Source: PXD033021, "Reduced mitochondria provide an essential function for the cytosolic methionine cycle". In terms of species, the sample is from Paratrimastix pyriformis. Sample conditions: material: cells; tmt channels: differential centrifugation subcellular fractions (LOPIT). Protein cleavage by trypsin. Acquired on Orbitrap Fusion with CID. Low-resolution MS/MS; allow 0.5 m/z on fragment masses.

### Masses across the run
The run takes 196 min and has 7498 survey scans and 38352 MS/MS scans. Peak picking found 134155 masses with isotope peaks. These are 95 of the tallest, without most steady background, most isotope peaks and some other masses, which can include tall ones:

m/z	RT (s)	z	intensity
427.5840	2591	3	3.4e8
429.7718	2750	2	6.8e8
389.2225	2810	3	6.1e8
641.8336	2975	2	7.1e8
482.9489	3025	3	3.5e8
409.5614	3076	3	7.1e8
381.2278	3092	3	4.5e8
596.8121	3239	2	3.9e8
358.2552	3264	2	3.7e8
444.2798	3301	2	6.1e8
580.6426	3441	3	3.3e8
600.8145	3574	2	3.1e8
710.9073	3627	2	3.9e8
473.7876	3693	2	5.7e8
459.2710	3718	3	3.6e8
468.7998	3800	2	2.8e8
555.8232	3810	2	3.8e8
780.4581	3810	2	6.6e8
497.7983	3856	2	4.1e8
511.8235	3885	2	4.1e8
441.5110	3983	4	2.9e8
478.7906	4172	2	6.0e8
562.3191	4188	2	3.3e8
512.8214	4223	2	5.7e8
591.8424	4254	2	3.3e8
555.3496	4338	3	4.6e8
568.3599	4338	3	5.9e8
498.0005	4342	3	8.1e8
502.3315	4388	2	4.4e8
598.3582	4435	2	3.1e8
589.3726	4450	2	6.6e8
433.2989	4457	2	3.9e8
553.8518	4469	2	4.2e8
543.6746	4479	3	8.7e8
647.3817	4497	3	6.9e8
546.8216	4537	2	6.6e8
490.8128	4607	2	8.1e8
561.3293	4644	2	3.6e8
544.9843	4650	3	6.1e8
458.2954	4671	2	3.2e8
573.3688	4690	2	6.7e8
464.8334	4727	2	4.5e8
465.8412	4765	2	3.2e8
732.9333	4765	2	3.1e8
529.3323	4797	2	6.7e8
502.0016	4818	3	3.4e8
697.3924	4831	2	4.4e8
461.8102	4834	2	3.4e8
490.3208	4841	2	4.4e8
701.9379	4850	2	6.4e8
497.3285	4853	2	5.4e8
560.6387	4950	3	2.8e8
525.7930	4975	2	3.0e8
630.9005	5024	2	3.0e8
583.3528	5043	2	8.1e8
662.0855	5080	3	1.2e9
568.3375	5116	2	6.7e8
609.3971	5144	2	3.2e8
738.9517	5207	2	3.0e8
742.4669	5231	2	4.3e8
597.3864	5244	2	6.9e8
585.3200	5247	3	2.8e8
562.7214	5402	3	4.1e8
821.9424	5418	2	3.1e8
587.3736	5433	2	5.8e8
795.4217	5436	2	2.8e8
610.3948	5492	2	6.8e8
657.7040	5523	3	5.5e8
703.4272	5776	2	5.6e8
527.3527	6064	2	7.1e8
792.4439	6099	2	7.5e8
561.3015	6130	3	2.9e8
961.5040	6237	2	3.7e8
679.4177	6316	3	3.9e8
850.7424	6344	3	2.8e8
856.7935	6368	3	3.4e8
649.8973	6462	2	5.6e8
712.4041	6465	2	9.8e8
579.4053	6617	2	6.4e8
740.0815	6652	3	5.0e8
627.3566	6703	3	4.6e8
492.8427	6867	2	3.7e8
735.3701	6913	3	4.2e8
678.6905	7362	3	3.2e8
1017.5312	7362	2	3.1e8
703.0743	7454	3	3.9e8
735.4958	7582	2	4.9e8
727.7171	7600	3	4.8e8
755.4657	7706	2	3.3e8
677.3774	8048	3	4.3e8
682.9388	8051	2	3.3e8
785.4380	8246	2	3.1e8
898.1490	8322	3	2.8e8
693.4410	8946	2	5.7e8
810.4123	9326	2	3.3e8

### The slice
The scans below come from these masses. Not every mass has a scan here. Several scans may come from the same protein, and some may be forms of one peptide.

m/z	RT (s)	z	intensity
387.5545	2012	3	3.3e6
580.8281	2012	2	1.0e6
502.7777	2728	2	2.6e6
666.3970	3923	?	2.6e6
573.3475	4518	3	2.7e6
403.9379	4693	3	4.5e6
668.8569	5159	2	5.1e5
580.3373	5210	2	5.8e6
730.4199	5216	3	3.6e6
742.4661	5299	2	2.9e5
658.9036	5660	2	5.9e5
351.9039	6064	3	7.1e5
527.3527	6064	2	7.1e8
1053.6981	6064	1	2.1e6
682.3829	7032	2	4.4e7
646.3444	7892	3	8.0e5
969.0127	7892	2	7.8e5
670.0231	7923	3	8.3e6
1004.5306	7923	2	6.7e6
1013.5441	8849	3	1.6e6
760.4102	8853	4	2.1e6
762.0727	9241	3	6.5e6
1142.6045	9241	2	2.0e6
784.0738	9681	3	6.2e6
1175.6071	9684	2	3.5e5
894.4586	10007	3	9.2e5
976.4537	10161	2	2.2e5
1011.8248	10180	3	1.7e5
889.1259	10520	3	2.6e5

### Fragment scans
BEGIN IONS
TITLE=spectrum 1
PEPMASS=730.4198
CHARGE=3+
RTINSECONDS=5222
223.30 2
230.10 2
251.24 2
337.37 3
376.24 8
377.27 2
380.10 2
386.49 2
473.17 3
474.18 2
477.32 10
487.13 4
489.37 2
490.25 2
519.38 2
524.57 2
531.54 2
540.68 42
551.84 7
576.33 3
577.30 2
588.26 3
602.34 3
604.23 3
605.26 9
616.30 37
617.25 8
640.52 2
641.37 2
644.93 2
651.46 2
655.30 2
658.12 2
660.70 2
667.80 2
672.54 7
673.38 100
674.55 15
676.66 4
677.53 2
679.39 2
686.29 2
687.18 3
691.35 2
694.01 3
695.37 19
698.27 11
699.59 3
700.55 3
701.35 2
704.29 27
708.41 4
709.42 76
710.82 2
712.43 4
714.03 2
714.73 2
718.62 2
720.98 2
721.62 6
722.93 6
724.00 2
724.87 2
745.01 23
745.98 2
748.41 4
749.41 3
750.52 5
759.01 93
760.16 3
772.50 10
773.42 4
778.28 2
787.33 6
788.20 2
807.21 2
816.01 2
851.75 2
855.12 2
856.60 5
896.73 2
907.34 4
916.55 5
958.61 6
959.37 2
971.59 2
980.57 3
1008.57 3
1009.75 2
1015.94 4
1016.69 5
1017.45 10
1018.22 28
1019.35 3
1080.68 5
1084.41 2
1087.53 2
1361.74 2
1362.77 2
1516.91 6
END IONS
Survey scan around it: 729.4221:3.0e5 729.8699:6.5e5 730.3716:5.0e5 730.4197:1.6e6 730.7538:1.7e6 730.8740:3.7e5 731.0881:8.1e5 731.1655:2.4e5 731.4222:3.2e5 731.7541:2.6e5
Candidates, best first:
1. (+229.16)-QEEEK(+229.16)EWVPVTK(+229.16) (99%)
From: Small ribosomal subunit protein uS5 (PAPYR_3438, A0ABQ9YN29)
What each peak is:
ion	m/z
y4	673.38
b8++	759.01
b7++	709.42
b3 or b6++	616.30
y4 iso1	674.55
y5	772.50
y2	477.32
y1	376.24
b5++	551.84
y6	958.61
y8++	722.93
b8	1516.91
y11++	916.55
b2	487.13
y5 iso1	773.42
y3	576.33
a3	588.26
y1 iso1	377.27
y3 iso1	577.30

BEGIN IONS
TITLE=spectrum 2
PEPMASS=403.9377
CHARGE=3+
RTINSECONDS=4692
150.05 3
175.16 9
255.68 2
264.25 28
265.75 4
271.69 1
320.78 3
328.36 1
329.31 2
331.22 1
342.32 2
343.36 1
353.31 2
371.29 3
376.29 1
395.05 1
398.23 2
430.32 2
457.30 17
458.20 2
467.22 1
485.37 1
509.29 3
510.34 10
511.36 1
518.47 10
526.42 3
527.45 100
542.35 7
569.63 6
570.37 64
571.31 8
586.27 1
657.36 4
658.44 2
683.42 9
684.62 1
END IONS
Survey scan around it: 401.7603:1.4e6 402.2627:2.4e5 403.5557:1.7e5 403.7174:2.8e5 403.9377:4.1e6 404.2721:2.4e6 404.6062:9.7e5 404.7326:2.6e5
Candidates, best first:
1. (+229.16)-LNIIPVRR (99%)
From: Small ribosomal subunit protein uS5 (PAPYR_3438, A0ABQ9YN29)
What each peak is:
ion	m/z
y4	527.45
b3	570.37
y4++	264.25
b2	457.30
b7++	518.47
y4-NH3	510.34
y1	175.16
b4	683.42
b3 iso1	571.31
a3	542.35
y5++	320.78
b4++	342.32
y3	430.32
b2 iso1	458.20
y4-NH3 iso1	511.36

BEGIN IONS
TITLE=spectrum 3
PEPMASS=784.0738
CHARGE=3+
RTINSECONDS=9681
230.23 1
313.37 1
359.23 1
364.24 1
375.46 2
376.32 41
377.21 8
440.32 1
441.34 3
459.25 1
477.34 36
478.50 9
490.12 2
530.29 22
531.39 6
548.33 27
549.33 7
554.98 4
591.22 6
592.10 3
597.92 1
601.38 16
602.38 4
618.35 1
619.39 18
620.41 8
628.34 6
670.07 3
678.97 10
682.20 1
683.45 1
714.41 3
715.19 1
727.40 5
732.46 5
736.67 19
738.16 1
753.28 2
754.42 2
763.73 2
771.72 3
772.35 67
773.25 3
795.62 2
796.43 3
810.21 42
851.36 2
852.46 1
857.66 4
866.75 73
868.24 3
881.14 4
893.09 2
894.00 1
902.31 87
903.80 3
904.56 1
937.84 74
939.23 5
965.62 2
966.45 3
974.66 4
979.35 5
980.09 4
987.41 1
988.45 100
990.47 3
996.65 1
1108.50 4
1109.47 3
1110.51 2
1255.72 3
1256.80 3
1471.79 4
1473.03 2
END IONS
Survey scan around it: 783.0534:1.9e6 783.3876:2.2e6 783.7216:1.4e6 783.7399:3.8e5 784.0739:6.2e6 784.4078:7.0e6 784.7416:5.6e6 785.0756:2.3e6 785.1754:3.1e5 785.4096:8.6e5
Candidates, best first:
1. (+229.16)-EMTPYQEFTDFLAATK(+229.16) (99%)
From: Small ribosomal subunit protein uS5 (PAPYR_3438, A0ABQ9YN29)
What each peak is:
ion	m/z
b15++	988.45
b13++	902.31
b14++	937.84
b12++	866.75
b11++	810.21
y1	376.32
y2	477.34
y3	548.33
y3-H2O	530.29
b10++	736.67
y4	619.39
y4-H2O	601.38
b9++	678.97
y2 iso1	478.50
y1 iso1	377.21
y4 iso1	620.41
y3 iso1	549.33
b8++	628.34
b3	591.22
b10-H2O++	727.40
y5	732.46
b7	1108.50
b10	1471.79
b7 iso1	1109.47
b3 iso1	592.10
y5-H2O	714.41
b5	851.36
b5 iso1	852.46

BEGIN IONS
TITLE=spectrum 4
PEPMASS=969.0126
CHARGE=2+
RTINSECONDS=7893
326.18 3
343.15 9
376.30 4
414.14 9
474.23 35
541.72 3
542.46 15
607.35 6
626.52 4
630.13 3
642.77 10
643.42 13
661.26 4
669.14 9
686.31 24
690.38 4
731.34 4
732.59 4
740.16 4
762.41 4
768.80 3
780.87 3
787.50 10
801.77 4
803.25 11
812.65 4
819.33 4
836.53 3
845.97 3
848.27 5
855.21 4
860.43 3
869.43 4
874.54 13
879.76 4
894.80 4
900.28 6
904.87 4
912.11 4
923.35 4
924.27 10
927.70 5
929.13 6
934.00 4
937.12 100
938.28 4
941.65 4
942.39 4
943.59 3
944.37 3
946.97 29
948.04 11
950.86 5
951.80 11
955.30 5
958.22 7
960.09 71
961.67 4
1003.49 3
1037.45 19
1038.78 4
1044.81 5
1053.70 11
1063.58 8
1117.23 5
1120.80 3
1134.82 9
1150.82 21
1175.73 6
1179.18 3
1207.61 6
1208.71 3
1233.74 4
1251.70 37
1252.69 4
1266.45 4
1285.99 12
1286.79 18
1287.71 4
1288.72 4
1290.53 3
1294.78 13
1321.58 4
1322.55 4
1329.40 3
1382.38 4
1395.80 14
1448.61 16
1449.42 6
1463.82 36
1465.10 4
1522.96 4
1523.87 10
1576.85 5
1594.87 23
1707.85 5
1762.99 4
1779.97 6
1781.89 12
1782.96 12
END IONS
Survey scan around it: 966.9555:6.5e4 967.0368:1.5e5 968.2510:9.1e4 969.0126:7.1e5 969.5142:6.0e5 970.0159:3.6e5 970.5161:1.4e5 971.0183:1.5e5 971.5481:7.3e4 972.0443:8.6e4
Candidates, best first:
1. (+229.16)-LAQTC(+57.02)AYLTPDLWR (99%)
From: Small ribosomal subunit protein uS5 (PAPYR_3438, A0ABQ9YN29)
What each peak is:
ion	m/z
prec-H2O++	960.09
b9	1251.70
b11	1463.82
y3	474.23
y5	686.31
y13	1594.87
b8	1150.82
b7	1037.45
b3	542.46
y11	1395.80
y10	1294.78
b6	874.54
b4	643.42
b5	803.25
y12	1523.87
y6	787.50
y9	1134.82
b1 or y2-H2O	343.15
b2	414.14
y8	1063.58
b4-NH3	626.52
b9-H2O	1233.74
b13	1762.99
b9 iso1	1252.69

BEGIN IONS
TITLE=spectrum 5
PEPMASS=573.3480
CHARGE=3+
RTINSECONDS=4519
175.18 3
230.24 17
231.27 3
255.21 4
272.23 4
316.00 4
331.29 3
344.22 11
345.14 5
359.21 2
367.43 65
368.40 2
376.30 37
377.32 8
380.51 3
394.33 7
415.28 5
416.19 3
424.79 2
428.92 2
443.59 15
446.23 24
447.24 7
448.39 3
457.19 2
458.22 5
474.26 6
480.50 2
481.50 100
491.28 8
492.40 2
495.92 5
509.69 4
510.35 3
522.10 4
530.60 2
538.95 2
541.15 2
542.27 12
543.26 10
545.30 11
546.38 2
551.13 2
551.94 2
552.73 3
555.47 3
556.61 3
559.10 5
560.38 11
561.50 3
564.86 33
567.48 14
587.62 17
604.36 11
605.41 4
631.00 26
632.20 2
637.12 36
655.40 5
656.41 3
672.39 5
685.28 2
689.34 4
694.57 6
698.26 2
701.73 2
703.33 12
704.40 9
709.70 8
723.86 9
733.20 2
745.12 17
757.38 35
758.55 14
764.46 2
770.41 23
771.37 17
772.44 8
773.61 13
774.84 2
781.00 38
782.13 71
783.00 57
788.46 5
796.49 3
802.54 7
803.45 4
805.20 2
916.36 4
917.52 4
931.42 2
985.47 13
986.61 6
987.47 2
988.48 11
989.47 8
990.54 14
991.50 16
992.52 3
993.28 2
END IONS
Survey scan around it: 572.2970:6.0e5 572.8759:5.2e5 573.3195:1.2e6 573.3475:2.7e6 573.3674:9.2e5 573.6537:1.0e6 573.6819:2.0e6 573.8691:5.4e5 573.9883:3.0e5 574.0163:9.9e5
Candidates, best first:
1. (+229.16)-TDVPDIDK(+229.16)K(+229.16) (95%)
From: Autophagy-related protein (PAPYR_13373, A0ABQ8U571)
What each peak is:
ion	m/z
y4++	481.50
y2++	367.43
y1	376.30
y7++	637.12
b5	757.38
b2	446.23
y6++	587.62
prec-H2O+++	567.48
b5 iso1	758.55
b7	985.47
b3	545.30
y1 iso1	377.32
b2 iso1	447.24
y8++	694.57
b7 iso1	986.61
b1	331.29
y5++	538.95
b3 iso1	546.38

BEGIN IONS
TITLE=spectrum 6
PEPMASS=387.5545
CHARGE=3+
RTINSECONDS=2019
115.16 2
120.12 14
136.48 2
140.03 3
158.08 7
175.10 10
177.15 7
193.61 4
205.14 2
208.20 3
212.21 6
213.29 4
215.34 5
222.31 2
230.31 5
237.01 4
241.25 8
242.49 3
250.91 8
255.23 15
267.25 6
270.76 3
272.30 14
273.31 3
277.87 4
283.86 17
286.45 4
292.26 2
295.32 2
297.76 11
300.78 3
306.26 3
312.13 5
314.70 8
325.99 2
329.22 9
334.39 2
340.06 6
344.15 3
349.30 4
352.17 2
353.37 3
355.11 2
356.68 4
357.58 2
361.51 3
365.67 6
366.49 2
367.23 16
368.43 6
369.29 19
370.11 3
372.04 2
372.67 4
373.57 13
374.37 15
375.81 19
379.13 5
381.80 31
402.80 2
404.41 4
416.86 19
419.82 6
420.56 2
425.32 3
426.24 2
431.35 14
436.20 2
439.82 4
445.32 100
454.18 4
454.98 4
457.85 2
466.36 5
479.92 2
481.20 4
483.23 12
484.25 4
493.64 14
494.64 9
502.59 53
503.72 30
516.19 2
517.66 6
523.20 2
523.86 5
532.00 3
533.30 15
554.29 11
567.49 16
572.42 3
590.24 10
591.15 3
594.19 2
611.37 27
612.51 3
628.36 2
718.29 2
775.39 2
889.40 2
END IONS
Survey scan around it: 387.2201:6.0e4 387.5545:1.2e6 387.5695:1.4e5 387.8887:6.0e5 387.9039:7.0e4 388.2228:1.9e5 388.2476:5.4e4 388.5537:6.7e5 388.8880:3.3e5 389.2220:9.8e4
Candidates, best first:
1. (+229.16)-RGGAGFGGPR (99%)
From: Small ribosomal subunit protein uS5 (PAPYR_3438, A0ABQ9YN29)
What each peak is:
ion	m/z
b8++	445.32
prec-H2O+++	381.80
b7++	416.86
y4-NH3	369.29
y5	533.30
y2-NH3	255.23
y2	272.30
immonium F	120.12
b9++	493.64
b3-NH3	483.23
b4-NH3	554.29
y1	175.10
y6	590.24
y3	329.22
b3-NH3 iso1	484.25
y4-NH3 iso1	370.11
y6 iso1	591.15
b8	889.40
b5	628.36
y8	718.29

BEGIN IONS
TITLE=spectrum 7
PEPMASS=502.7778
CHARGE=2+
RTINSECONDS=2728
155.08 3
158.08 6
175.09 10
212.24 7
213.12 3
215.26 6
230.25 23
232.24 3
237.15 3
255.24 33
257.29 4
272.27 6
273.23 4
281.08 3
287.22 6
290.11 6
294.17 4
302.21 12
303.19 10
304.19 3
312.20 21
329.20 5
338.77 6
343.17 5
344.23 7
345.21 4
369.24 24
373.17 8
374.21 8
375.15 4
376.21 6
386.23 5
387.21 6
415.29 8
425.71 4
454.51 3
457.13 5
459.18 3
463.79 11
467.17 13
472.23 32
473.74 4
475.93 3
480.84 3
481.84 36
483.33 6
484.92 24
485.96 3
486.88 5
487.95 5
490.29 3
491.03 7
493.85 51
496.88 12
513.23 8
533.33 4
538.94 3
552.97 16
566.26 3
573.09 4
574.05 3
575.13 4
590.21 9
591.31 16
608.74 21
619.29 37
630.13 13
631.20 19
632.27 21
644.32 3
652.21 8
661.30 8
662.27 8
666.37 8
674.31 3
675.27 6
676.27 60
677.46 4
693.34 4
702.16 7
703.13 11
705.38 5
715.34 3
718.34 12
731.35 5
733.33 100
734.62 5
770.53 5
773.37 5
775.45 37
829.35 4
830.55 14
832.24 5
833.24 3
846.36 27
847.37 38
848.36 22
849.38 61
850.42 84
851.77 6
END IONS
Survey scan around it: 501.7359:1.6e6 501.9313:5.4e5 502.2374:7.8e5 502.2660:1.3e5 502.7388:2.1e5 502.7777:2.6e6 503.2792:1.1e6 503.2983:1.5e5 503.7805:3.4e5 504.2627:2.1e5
Compared with scan 6, the neutral mass is about 156.10 Da lighter. The peaks in common include scan 6's y1, y2, y3, y5, y6 and y8. Shifted by that mass: that scan's b5 to 472.23 (b4 here), b8 to 733.33 (b7 here).
Candidates, best first:
1. (+229.16)-GGAGFGGPR (99%)
From: Small ribosomal subunit protein uS5 (PAPYR_3438, A0ABQ9YN29)
What each peak is:
ion	m/z
b7	733.33
b6	676.27
prec-H2O++	493.85
b5	619.29
b4	472.23
y3-NH3	312.20
a5	591.31
y8	718.34
y1	175.09
y6	590.21
b3	415.29
y7	661.30
b2	344.23
b1	287.22
a3	387.21
y2	272.27
y1-NH3	158.08
y4	386.23
y3	329.20
b6 iso1	677.46
y5	533.33
b7-H2O	715.34
y7-NH3	644.32

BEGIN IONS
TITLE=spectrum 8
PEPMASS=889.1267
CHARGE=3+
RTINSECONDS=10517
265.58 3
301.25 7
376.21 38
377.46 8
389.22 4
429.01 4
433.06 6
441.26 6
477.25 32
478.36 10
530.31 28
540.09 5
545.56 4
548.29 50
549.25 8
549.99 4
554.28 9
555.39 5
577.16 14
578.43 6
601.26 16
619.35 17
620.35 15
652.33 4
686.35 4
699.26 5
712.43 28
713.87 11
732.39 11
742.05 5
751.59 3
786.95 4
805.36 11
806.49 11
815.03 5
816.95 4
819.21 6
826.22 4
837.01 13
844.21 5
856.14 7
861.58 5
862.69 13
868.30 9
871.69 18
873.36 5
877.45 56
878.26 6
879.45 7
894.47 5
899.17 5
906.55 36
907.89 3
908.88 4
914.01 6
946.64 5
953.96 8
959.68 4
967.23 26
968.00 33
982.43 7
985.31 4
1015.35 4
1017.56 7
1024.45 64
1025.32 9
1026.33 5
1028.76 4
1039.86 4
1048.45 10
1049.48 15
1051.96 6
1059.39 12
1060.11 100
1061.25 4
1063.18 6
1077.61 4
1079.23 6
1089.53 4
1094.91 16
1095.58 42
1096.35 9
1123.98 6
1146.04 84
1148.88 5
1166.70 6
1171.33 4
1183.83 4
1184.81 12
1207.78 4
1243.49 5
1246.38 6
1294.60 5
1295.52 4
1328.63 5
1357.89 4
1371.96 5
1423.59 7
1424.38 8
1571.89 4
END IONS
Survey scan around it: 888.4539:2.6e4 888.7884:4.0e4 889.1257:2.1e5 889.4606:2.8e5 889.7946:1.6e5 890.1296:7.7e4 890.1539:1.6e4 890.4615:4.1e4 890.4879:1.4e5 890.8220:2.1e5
Against scan 3, this peptide measures about 315.16 Da heavier. Recurring here: scan 3's y1, y2, y3, y4 and y5. Shifted by that mass, divided by the ion's charge: scan 3's b3 to 906.55 (b6 here), b7 to 1423.59 (b10 here), b12++ to 1024.45 (b15++ here), b13++ to 1059.39 (b16++ here), b15++ to 1146.04 (b18++ here).
Candidates, best first:
1. (+229.16)-APFEMTPYQEFTDFLAATK(+229.16) (99%)
From: Small ribosomal subunit protein uS5 (PAPYR_3438, A0ABQ9YN29)
What each peak is:
ion	m/z
b18++	1146.04
b15++	1024.45
y3	548.29
y8	1095.58
y1	376.21
b6	906.55
y2	477.25
y3-H2O	530.31
b10++	712.43
b14++	967.23
y4	619.35
y4-H2O	601.26
b17++	1094.91
b16++	1059.39
b5	805.36
y5	732.39
y2 iso1	478.36
y3 iso1	549.25
b1	301.25
b10	1423.59
y6	879.45
y6-H2O	861.58
b9	1294.60
y8-H2O	1077.61
y10++	686.35
b9 iso1	1295.52

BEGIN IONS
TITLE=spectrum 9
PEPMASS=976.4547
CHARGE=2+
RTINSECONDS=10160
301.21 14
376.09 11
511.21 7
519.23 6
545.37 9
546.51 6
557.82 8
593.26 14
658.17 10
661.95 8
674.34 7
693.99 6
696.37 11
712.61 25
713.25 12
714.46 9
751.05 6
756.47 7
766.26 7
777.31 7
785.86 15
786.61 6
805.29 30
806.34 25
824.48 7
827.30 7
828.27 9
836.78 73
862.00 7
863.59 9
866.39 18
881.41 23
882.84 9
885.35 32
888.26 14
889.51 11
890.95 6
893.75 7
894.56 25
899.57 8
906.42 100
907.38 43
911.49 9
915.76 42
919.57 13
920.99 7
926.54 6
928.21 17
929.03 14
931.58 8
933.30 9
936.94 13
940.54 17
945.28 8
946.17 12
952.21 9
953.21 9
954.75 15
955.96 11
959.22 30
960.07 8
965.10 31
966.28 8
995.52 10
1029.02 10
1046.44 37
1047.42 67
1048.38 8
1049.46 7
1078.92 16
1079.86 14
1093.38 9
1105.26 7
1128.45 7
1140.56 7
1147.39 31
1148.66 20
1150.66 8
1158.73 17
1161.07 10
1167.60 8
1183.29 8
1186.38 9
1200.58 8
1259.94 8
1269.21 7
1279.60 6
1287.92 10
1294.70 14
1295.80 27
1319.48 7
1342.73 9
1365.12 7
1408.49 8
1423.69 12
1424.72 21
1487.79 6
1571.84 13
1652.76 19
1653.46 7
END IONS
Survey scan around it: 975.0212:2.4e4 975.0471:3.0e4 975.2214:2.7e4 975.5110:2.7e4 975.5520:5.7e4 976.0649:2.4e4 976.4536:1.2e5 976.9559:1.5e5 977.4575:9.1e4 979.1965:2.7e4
Against scan 8, the neutral mass is about 713.46 Da lighter. Shared peaks include that scan's b1, b5, b6, b9 and b10.
Candidates, best first:
1. (+229.16)-APFEMTPYQEFTDF (99%)
From: Small ribosomal subunit protein uS5 (PAPYR_3438, A0ABQ9YN29)
What each peak is:
ion	m/z
b6	906.42
b6 iso1	907.38
y8	1046.44
y9	1147.39
b5	805.29
b1	301.21
b6-H2O	888.26
b9	1294.70
b10	1423.69
y5	658.17
b3	545.37
b4	674.34
a5	777.31
y4-H2O	511.21

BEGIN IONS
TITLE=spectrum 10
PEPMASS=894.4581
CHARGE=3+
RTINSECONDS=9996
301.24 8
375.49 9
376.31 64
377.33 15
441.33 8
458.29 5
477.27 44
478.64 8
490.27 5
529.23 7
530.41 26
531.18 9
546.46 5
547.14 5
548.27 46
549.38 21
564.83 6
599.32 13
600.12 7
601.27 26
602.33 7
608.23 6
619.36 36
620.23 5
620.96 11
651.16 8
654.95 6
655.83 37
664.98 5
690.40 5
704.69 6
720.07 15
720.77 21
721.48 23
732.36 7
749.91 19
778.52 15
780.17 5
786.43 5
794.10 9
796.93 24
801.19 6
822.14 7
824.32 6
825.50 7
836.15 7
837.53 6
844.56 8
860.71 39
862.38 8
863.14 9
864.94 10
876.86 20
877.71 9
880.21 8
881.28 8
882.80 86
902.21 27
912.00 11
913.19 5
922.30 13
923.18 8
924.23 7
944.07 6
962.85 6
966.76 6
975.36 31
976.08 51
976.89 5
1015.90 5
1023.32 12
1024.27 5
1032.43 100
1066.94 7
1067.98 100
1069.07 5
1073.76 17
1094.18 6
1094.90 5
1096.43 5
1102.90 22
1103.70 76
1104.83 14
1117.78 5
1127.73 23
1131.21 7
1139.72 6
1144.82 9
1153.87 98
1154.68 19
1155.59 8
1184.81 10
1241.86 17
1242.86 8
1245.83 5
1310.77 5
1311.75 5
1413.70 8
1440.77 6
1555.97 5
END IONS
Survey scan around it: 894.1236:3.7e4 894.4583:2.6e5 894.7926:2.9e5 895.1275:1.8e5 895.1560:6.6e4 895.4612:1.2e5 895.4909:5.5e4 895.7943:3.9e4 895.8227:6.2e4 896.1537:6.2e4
Compared with scan 8, the neutral mass is about 15.99 Da heavier. Shared peaks include scan 8's b1, y1, y2, y3, y4 and y5. Moved by the same mass, divided by the ion's charge: that scan's b6 to 922.30, b9 to 1310.77, b10++ to 720.77, b14++ to 975.36, b15++ to 1032.43.
Candidates, best first:
1. (+229.16)-APFEM(+15.99)TPYQEFTDFLAATK(+229.16) (99%)
From: Small ribosomal subunit protein uS5 (PAPYR_3438, A0ABQ9YN29)
What each peak is:
ion	m/z
b15++	1032.43
b16++	1067.98
b18++	1153.87
y1	376.31
y3	548.27
y2	477.27
b9++	655.83
y4	619.36
b14++	975.36
b13++	902.21
y3-H2O	530.41
y4-H2O	601.27
b17++	1102.90
y3 iso1	549.38
b10++	720.77
y1 iso1	377.33
b6	922.30
b11++	794.10
b6 iso1	923.18
b1	301.24
b12++	844.56
y5	732.36
b9 iso1	1311.75
b9	1310.77
y4 iso1	620.23

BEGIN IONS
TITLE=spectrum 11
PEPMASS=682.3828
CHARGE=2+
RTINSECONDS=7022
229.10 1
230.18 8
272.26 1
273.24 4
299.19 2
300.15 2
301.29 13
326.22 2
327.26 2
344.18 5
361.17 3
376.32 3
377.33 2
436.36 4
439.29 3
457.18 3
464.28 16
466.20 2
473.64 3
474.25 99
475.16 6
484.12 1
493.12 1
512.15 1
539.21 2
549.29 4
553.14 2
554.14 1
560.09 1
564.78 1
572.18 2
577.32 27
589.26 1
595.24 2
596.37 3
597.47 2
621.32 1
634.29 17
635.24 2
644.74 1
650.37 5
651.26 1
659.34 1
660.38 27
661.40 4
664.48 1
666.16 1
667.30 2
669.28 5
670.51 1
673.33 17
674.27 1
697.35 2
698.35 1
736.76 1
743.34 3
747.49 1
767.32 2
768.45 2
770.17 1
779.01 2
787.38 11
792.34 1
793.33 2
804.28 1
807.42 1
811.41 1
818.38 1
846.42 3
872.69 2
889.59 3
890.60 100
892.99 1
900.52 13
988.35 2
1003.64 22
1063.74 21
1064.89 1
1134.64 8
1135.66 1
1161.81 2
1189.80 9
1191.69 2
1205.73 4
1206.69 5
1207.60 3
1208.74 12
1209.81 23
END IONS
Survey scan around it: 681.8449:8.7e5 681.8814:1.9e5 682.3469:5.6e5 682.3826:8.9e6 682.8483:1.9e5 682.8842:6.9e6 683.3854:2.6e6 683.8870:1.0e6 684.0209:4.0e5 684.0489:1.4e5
Against scan 4, this peptide measures about 573.26 Da lighter. Shared peaks include scan 4's y3, y6 and y8. Shifted by that mass: that scan's b6 to 301.29 (b1 here), b7 to 464.28 (b2 here), b8 to 577.32 (b3 here), b11 to 890.60 (b6 here), b13 to 1189.80 (b8 here).
Candidates, best first:
1. (+229.16)-AYLTPDLWR (99%)
From: Small ribosomal subunit protein uS5 (PAPYR_3438, A0ABQ9YN29)
What each peak is:
ion	m/z
b6	890.60
y3	474.25
b3	577.32
b4-H2O	660.38
b7	1003.64
y8	1063.74
prec-H2O++	673.33
b2	464.28
y7	900.52
b1	301.29
y6	787.38
b8	1189.80
y3 iso1	475.16
a4	650.37
y5-NH3	669.28
a2	436.36
a1	273.24
b4-H2O iso1	661.40
a3	549.29
y3-NH3	457.18
y2	361.17
y8 iso1	1064.89

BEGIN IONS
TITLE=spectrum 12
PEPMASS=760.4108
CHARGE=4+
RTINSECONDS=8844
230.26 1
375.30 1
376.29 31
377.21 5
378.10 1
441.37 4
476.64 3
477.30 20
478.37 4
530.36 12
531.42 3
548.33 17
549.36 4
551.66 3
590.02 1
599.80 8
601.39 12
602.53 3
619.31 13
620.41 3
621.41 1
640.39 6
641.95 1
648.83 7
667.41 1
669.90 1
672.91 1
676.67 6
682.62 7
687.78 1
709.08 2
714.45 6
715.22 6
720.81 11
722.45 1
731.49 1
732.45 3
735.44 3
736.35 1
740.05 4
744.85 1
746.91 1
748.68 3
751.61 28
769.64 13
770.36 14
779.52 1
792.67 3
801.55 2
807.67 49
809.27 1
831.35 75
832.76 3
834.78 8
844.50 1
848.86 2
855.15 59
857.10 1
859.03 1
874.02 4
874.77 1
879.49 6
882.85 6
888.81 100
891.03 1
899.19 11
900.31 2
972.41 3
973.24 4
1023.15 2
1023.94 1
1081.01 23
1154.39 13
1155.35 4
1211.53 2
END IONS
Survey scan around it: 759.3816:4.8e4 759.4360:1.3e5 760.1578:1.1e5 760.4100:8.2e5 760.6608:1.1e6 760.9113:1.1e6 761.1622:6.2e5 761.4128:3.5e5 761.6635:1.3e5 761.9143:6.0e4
Against scan 10, the neutral mass is about 357.26 Da heavier. The peaks in common include that scan's y1, y2, y3, y4 and y5. Shifted by that mass, divided by the ion's charge: that scan's b10++ to 899.19 (b11++ here), b11++ to 972.41 (b12++ here), b12++ to 1023.15 (b13++ here), b13++ to 1081.01 (b14++ here), b14++ to 1154.39 (b15++ here).
Candidates, best first:
1. (+229.16)-K(+229.16)APFEM(+15.99)TPYQEFTDFLAATK(+229.16) (99%)
From: Small ribosomal subunit protein uS5 (PAPYR_3438, A0ABQ9YN29)
What each peak is:
ion	m/z
y1	376.29
b14++	1081.01
y2	477.30
y3	548.33
b9++	770.36
b15++	1154.39
y4	619.31
y3-H2O	530.36
y4-H2O	601.39
b11++	899.19
y6	879.49
y5-H2O	714.45
y1 iso1	377.21
y3 iso1	549.36
y2 iso1	478.37
b12++	972.41
y4-H2O iso1	602.53
y4 iso1	620.41
y5	732.45
y3-H2O iso1	531.42
b13++	1023.15

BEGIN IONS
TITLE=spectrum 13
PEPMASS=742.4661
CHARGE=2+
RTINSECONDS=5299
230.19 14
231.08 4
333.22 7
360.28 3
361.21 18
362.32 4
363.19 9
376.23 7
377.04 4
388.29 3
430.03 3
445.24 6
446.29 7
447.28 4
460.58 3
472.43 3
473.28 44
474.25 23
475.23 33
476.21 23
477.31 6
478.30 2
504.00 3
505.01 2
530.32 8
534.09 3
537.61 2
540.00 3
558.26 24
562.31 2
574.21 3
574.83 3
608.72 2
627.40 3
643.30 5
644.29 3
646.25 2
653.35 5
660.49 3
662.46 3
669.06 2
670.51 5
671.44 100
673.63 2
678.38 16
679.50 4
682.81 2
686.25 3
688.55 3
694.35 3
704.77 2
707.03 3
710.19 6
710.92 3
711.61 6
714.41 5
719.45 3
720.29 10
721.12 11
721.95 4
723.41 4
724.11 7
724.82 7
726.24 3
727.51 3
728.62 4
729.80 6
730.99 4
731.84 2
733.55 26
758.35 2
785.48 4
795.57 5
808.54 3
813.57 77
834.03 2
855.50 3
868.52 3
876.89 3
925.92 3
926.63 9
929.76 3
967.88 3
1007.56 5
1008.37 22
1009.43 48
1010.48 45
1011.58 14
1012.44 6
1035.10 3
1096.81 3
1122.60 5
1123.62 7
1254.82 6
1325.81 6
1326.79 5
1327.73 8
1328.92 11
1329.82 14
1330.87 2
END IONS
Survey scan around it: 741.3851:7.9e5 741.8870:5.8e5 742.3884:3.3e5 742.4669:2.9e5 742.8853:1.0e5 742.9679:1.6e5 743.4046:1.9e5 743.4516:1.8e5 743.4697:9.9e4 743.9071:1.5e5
Candidates, best first:
1. (+229.16)-GTGLIAAPTPK(+229.16) (99%)
From: Small ribosomal subunit protein uS5 (PAPYR_3438, A0ABQ9YN29)
What each peak is:
ion	m/z
y4 or b5	671.44
y6	813.57
y2	473.28
prec-H2O++	733.55
b4	558.26
y7	926.63
a4	530.32
y1	376.23
b3	445.24
a7	785.48
b2	388.29
a2	360.28

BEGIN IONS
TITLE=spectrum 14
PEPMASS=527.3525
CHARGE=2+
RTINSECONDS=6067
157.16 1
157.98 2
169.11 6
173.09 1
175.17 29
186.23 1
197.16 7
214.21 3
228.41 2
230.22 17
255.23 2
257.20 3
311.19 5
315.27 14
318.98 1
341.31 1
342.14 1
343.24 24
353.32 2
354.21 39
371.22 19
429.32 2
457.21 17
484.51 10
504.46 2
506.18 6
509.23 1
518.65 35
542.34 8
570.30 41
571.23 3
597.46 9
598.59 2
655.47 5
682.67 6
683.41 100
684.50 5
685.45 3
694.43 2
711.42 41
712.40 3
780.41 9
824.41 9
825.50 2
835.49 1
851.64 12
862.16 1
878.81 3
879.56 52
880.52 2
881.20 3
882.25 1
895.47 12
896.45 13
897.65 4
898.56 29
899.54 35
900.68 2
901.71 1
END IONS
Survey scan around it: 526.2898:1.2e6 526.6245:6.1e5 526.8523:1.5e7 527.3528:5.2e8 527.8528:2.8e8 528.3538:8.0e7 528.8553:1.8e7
Compared with scan 2, this peptide measures about 156.10 Da lighter. Recurring here: scan 2's b2, b3, b4 and y1. Moved by the same mass: that scan's y4 to 371.22 (y3 here).
Candidates, best first:
1. (+229.16)-LNIIPVR (99%)
From: Small ribosomal subunit protein uS5 (PAPYR_3438, A0ABQ9YN29)
What each peak is:
ion	m/z
b4	683.41
b6	879.56
y6	711.42
b3	570.30
y3-NH3	354.21
prec-H2O++	518.65
y1	175.17
b1	343.24
y3	371.22
b2	457.21
a1	315.27
a6	851.64
y4	484.51
b5	780.41
y5	597.46
a3	542.34
b4 iso1	684.50
a4	655.47
b3 iso1	571.23
y6 iso1	712.40
y2-NH3	257.20
a2	429.32
y6-NH3	694.43
y3-H2O	353.32
b6 iso1	880.52
y5 iso1	598.59

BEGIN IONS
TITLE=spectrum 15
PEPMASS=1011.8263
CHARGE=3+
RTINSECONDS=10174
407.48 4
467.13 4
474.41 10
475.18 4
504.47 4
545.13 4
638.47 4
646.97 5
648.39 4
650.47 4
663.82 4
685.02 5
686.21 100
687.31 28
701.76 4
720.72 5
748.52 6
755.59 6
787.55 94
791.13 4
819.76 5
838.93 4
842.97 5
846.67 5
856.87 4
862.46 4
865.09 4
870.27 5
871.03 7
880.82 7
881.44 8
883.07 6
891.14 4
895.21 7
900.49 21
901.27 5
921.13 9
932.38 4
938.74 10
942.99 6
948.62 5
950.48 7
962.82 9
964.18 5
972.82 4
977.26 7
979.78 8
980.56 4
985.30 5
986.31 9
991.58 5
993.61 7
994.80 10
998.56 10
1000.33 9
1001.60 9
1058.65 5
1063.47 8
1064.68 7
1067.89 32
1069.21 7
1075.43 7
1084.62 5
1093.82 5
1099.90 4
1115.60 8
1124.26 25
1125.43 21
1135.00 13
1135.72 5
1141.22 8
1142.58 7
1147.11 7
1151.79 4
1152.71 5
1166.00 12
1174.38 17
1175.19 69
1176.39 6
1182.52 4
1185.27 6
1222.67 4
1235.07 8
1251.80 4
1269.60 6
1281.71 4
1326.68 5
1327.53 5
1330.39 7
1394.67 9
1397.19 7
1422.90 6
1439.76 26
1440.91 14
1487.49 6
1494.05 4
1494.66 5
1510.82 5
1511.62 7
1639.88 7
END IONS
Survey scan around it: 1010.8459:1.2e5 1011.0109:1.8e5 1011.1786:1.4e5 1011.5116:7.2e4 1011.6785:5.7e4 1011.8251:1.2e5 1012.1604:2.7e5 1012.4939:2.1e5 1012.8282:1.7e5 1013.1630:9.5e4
Against scan 4, the neutral mass is about 1096.45 Da heavier. Shared peaks include scan 4's y3, y5, y6 and y8. Moved by the same mass: scan 4's b2 to 1510.82 (b14 here).
Candidates, best first:
1. TQGNFVTAC(+57.02)YLALAQTC(+57.02)AYLTPDLWR (99%)
From: Small ribosomal subunit protein uS5 (PAPYR_3438, A0ABQ9YN29)
What each peak is:
ion	m/z
y5	686.21
y6	787.55
b19++	1067.89
y5 iso1	687.31
b13	1439.76
b20++	1124.26
y7	900.49
b13 iso1	1440.91
y3	474.41
b18++	986.31
y15-H2O++ or y15-NH3++	881.44
y8	1063.47
b10	1142.58
b7	748.52
b12	1326.68
b14	1510.82

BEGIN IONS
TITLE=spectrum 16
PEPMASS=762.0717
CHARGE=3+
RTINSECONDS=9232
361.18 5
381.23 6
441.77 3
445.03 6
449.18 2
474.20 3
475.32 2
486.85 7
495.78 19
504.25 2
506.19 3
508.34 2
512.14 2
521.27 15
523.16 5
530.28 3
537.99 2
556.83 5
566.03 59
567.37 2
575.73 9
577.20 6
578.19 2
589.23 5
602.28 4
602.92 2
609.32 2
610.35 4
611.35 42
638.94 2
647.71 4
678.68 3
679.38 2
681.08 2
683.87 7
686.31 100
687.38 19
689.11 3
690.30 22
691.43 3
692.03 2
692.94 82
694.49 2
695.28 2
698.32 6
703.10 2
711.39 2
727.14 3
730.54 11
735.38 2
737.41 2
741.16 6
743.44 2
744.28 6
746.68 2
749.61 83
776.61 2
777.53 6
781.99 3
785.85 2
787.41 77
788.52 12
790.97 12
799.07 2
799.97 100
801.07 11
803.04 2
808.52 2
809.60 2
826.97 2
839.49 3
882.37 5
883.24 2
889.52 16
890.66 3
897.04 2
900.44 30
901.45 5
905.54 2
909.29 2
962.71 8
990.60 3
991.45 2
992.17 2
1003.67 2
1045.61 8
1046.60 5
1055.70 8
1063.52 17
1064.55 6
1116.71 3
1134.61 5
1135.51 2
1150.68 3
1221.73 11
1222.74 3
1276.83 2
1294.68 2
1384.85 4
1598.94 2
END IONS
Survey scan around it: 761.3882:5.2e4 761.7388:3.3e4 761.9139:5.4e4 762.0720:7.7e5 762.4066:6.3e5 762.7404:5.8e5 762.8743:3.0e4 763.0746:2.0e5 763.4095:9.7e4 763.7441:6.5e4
Compared with scan 4, this peptide measures about 347.18 Da heavier. Shared peaks include that scan's y3, y5, y6, y8, y9 and y10. Shifted by that mass: scan 4's b3 to 889.52 (b6 here), b4 to 990.60 (b7 here), b5 to 1150.68 (b8 here), b6 to 1221.73 (b9 here).
Candidates, best first:
1. (+229.16)-YLALAQTC(+57.02)AYLTPDLWR (99%)
From: Small ribosomal subunit protein uS5 (PAPYR_3438, A0ABQ9YN29)
What each peak is:
ion	m/z
b12++	799.97
y5	686.31
b11++	749.61
b10++	692.94
y6	787.41
b9++	611.35
y7	900.44
b4 or y11-NH3++	690.30
b7++	495.78
y5 iso1	687.38
y8	1063.52
b6	889.52
y6 iso1	788.52
b12-H2O++	790.97
b9	1221.73
b8++	575.73
b16++	1055.70
y8 iso1	1064.55
y11++	698.32
y2	361.18
y9	1134.61
y7 iso1	901.45
y4	589.23
y10++	647.71
b9-H2O++	602.28
y3	474.20
b6 iso1	890.66
b8	1150.68
b9 iso1	1222.74
b7	990.60
b2	506.19
y10	1294.68
y9 iso1	1135.51
b7 iso1	991.45

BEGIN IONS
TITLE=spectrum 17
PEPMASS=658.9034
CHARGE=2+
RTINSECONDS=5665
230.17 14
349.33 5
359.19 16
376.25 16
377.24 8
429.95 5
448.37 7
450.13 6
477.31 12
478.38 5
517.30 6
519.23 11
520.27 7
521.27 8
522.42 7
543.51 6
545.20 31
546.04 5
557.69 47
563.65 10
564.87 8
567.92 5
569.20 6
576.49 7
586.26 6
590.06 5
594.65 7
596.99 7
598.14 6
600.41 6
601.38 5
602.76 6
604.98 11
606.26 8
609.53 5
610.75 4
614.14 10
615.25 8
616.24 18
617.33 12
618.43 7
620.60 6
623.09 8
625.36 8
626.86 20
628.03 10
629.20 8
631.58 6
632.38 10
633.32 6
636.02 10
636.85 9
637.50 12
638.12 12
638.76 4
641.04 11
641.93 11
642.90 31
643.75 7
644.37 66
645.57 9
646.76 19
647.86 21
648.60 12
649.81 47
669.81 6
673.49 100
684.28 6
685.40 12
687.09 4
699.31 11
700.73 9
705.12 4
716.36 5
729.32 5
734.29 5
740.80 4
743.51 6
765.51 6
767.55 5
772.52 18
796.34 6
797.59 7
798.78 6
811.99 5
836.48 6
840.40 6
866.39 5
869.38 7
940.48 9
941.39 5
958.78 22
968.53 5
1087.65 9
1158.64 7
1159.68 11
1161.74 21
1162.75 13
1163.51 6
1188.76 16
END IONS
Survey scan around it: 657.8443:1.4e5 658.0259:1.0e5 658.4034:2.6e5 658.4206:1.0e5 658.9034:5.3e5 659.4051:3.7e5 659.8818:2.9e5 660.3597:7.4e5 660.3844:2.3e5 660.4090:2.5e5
Relative to scan 1, the neutral mass is about 872.45 Da lighter. The peaks in common include scan 1's y1, y2, y3, y4 and y5. Shifted by that mass: that scan's b8 to 644.37 (b3 here).
Candidates, best first:
1. (+229.16)-EWVPVTK(+229.16) (99%)
From: Small ribosomal subunit protein uS5 (PAPYR_3438, A0ABQ9YN29)
What each peak is:
ion	m/z
y4	673.49
b3	644.37
prec-H2O++	649.81
b2	545.20
y5	772.52
b1	359.19
y1	376.25
y2	477.31
b3 iso1	645.57
y3	576.49
b5	840.40
a2	517.30
b2 iso1	546.04
y2 iso1	478.38

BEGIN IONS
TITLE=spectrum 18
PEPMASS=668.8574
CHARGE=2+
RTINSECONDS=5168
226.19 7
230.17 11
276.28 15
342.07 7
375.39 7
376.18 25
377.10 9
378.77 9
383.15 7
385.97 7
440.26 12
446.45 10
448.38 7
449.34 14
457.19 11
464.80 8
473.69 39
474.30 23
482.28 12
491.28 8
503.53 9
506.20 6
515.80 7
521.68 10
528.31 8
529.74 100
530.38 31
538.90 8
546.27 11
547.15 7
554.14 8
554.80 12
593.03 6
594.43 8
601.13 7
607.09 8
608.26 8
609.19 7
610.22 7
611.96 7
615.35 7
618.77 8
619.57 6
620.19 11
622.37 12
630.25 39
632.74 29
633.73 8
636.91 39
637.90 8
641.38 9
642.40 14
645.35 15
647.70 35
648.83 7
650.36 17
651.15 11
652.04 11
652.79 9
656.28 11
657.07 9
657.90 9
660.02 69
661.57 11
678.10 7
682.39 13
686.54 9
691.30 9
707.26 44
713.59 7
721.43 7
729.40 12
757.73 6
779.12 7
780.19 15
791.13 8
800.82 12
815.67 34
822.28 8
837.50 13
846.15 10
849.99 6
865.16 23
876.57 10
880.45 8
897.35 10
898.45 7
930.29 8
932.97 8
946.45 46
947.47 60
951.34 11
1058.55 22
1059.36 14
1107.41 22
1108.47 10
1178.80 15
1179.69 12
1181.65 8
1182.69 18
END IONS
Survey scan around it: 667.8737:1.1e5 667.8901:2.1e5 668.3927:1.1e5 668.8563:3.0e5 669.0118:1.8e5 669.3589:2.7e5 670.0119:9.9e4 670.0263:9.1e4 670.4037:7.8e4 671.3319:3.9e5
Candidates, best first:
1. (+229.16)-GVEDVFANTR (99%)
From: Small ribosomal subunit protein uS5 (PAPYR_3438, A0ABQ9YN29)
What each peak is:
ion	m/z
prec-H2O++	660.02
b7	947.47
y6	707.26
b4	630.25
y2	276.28
b5	729.40
y8	951.34
b6	876.57
y7	822.28

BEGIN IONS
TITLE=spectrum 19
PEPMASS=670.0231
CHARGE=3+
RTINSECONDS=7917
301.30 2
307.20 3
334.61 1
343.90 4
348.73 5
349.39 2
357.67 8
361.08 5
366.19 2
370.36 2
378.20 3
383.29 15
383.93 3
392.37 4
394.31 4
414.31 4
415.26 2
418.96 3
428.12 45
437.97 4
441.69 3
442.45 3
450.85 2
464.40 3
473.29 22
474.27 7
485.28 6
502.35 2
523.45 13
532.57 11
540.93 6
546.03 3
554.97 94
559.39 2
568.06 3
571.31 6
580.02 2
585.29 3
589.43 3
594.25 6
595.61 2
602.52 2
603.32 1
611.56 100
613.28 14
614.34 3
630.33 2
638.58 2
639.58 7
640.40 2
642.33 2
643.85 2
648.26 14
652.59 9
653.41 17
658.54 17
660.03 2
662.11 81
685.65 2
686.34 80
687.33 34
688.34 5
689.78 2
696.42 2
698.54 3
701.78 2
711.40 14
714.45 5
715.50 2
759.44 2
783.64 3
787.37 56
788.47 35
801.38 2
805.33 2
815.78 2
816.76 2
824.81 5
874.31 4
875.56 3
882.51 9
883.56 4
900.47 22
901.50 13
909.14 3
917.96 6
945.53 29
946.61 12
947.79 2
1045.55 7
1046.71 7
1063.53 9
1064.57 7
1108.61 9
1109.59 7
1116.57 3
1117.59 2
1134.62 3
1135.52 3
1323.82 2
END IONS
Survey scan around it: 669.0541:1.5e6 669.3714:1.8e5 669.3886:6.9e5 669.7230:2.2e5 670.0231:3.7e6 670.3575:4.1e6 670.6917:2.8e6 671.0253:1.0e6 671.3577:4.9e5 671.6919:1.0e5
Compared with scan 4, this peptide measures about 71.04 Da heavier. The peaks in common include that scan's y5, y6, y8 and y9. Moved by the same mass: that scan's b2 to 485.28 (b3 here), b3 to 613.28 (b4 here), b4 to 714.45 (b5 here), b6 to 945.53 (b7 here), b7 to 1108.61 (b8 here).
Candidates, best first:
1. (+229.16)-ALAQTC(+57.02)AYLTPDLWR (99%)
From: Small ribosomal subunit protein uS5 (PAPYR_3438, A0ABQ9YN29)
What each peak is:
ion	m/z
b9++	611.56
b8++	554.97
b10++	662.11
y5	686.34
y6	787.37
y6 iso1	788.47
y5 iso1	687.33
b7	945.53
b7++	473.29
y7	900.47
b4	613.28
y10++	648.26
y8-H2O++	523.45
y7 iso1	901.50
b7 iso1	946.61
y8++	532.57
y7-H2O	882.51
b8	1108.61
y8	1063.53
b8 iso1	1109.59
y8-H2O	1045.55
y8 iso1	1064.57
y4-H2O	571.31
b3	485.28
b5	714.45
y2	361.08
b2	414.31
y7-H2O iso1	883.56
y4	589.43
b4 iso1	614.34
y9	1134.62
y11++	698.54
y9-H2O	1116.57
b5 iso1	715.50
b2 iso1	415.26

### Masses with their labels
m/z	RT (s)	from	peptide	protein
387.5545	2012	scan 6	(+229.16)-RGGAGFGGPR	Small ribosomal subunit protein uS5 (A0ABQ9YN29)
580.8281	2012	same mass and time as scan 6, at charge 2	(+229.16)-RGGAGFGGPR	Small ribosomal subunit protein uS5 (A0ABQ9YN29)
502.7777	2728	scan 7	(+229.16)-GGAGFGGPR	Small ribosomal subunit protein uS5 (A0ABQ9YN29)
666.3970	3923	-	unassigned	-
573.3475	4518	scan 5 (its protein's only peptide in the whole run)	(+229.16)-TDVPDIDK(+229.16)K(+229.16)	Autophagy-related protein (A0ABQ8U571) (rests on one peptide)
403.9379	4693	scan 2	(+229.16)-LNIIPVRR	Small ribosomal subunit protein uS5 (A0ABQ9YN29)
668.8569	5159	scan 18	(+229.16)-GVEDVFANTR	Small ribosomal subunit protein uS5 (A0ABQ9YN29)
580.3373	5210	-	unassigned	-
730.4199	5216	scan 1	(+229.16)-QEEEK(+229.16)EWVPVTK(+229.16)	Small ribosomal subunit protein uS5 (A0ABQ9YN29)
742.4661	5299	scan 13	(+229.16)-GTGLIAAPTPK(+229.16)	Small ribosomal subunit protein uS5 (A0ABQ9YN29)
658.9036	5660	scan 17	(+229.16)-EWVPVTK(+229.16)	Small ribosomal subunit protein uS5 (A0ABQ9YN29)
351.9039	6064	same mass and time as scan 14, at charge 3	(+229.16)-LNIIPVR	Small ribosomal subunit protein uS5 (A0ABQ9YN29)
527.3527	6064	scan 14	(+229.16)-LNIIPVR	Small ribosomal subunit protein uS5 (A0ABQ9YN29)
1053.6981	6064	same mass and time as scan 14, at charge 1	(+229.16)-LNIIPVR	Small ribosomal subunit protein uS5 (A0ABQ9YN29)
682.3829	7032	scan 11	(+229.16)-AYLTPDLWR	Small ribosomal subunit protein uS5 (A0ABQ9YN29)
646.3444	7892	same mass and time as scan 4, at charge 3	(+229.16)-LAQTC(+57.02)AYLTPDLWR	Small ribosomal subunit protein uS5 (A0ABQ9YN29)
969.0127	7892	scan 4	(+229.16)-LAQTC(+57.02)AYLTPDLWR	Small ribosomal subunit protein uS5 (A0ABQ9YN29)
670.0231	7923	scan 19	(+229.16)-ALAQTC(+57.02)AYLTPDLWR	Small ribosomal subunit protein uS5 (A0ABQ9YN29)
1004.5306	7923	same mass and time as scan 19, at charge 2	(+229.16)-ALAQTC(+57.02)AYLTPDLWR	Small ribosomal subunit protein uS5 (A0ABQ9YN29)
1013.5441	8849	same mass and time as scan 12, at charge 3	(+229.16)-K(+229.16)APFEM(+15.99)TPYQEFTDFLAATK(+229.16)	Small ribosomal subunit protein uS5 (A0ABQ9YN29)
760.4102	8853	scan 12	(+229.16)-K(+229.16)APFEM(+15.99)TPYQEFTDFLAATK(+229.16)	Small ribosomal subunit protein uS5 (A0ABQ9YN29)
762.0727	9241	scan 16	(+229.16)-YLALAQTC(+57.02)AYLTPDLWR	Small ribosomal subunit protein uS5 (A0ABQ9YN29)
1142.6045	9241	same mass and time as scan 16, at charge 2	(+229.16)-YLALAQTC(+57.02)AYLTPDLWR	Small ribosomal subunit protein uS5 (A0ABQ9YN29)
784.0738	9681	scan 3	(+229.16)-EMTPYQEFTDFLAATK(+229.16)	Small ribosomal subunit protein uS5 (A0ABQ9YN29)
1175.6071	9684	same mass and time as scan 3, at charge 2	(+229.16)-EMTPYQEFTDFLAATK(+229.16)	Small ribosomal subunit protein uS5 (A0ABQ9YN29)
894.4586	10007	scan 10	(+229.16)-APFEM(+15.99)TPYQEFTDFLAATK(+229.16)	Small ribosomal subunit protein uS5 (A0ABQ9YN29)
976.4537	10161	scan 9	(+229.16)-APFEMTPYQEFTDF	Small ribosomal subunit protein uS5 (A0ABQ9YN29)
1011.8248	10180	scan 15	TQGNFVTAC(+57.02)YLALAQTC(+57.02)AYLTPDLWR	Small ribosomal subunit protein uS5 (A0ABQ9YN29)
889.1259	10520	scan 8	(+229.16)-APFEMTPYQEFTDFLAATK(+229.16)	Small ribosomal subunit protein uS5 (A0ABQ9YN29)

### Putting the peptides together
- Scans 1, 2, 3, 4, 6, 7, 8, 9, 10, 11, 12, 13, 14, 15, 16, 17, 18 and 19: 17 peptides of Small ribosomal subunit protein uS5 (PAPYR_3438, A0ABQ9YN29). These scans cover residues 11-20, 44-55, 151-158, 192-202, 209-218 and 223-268 of its 270 residues.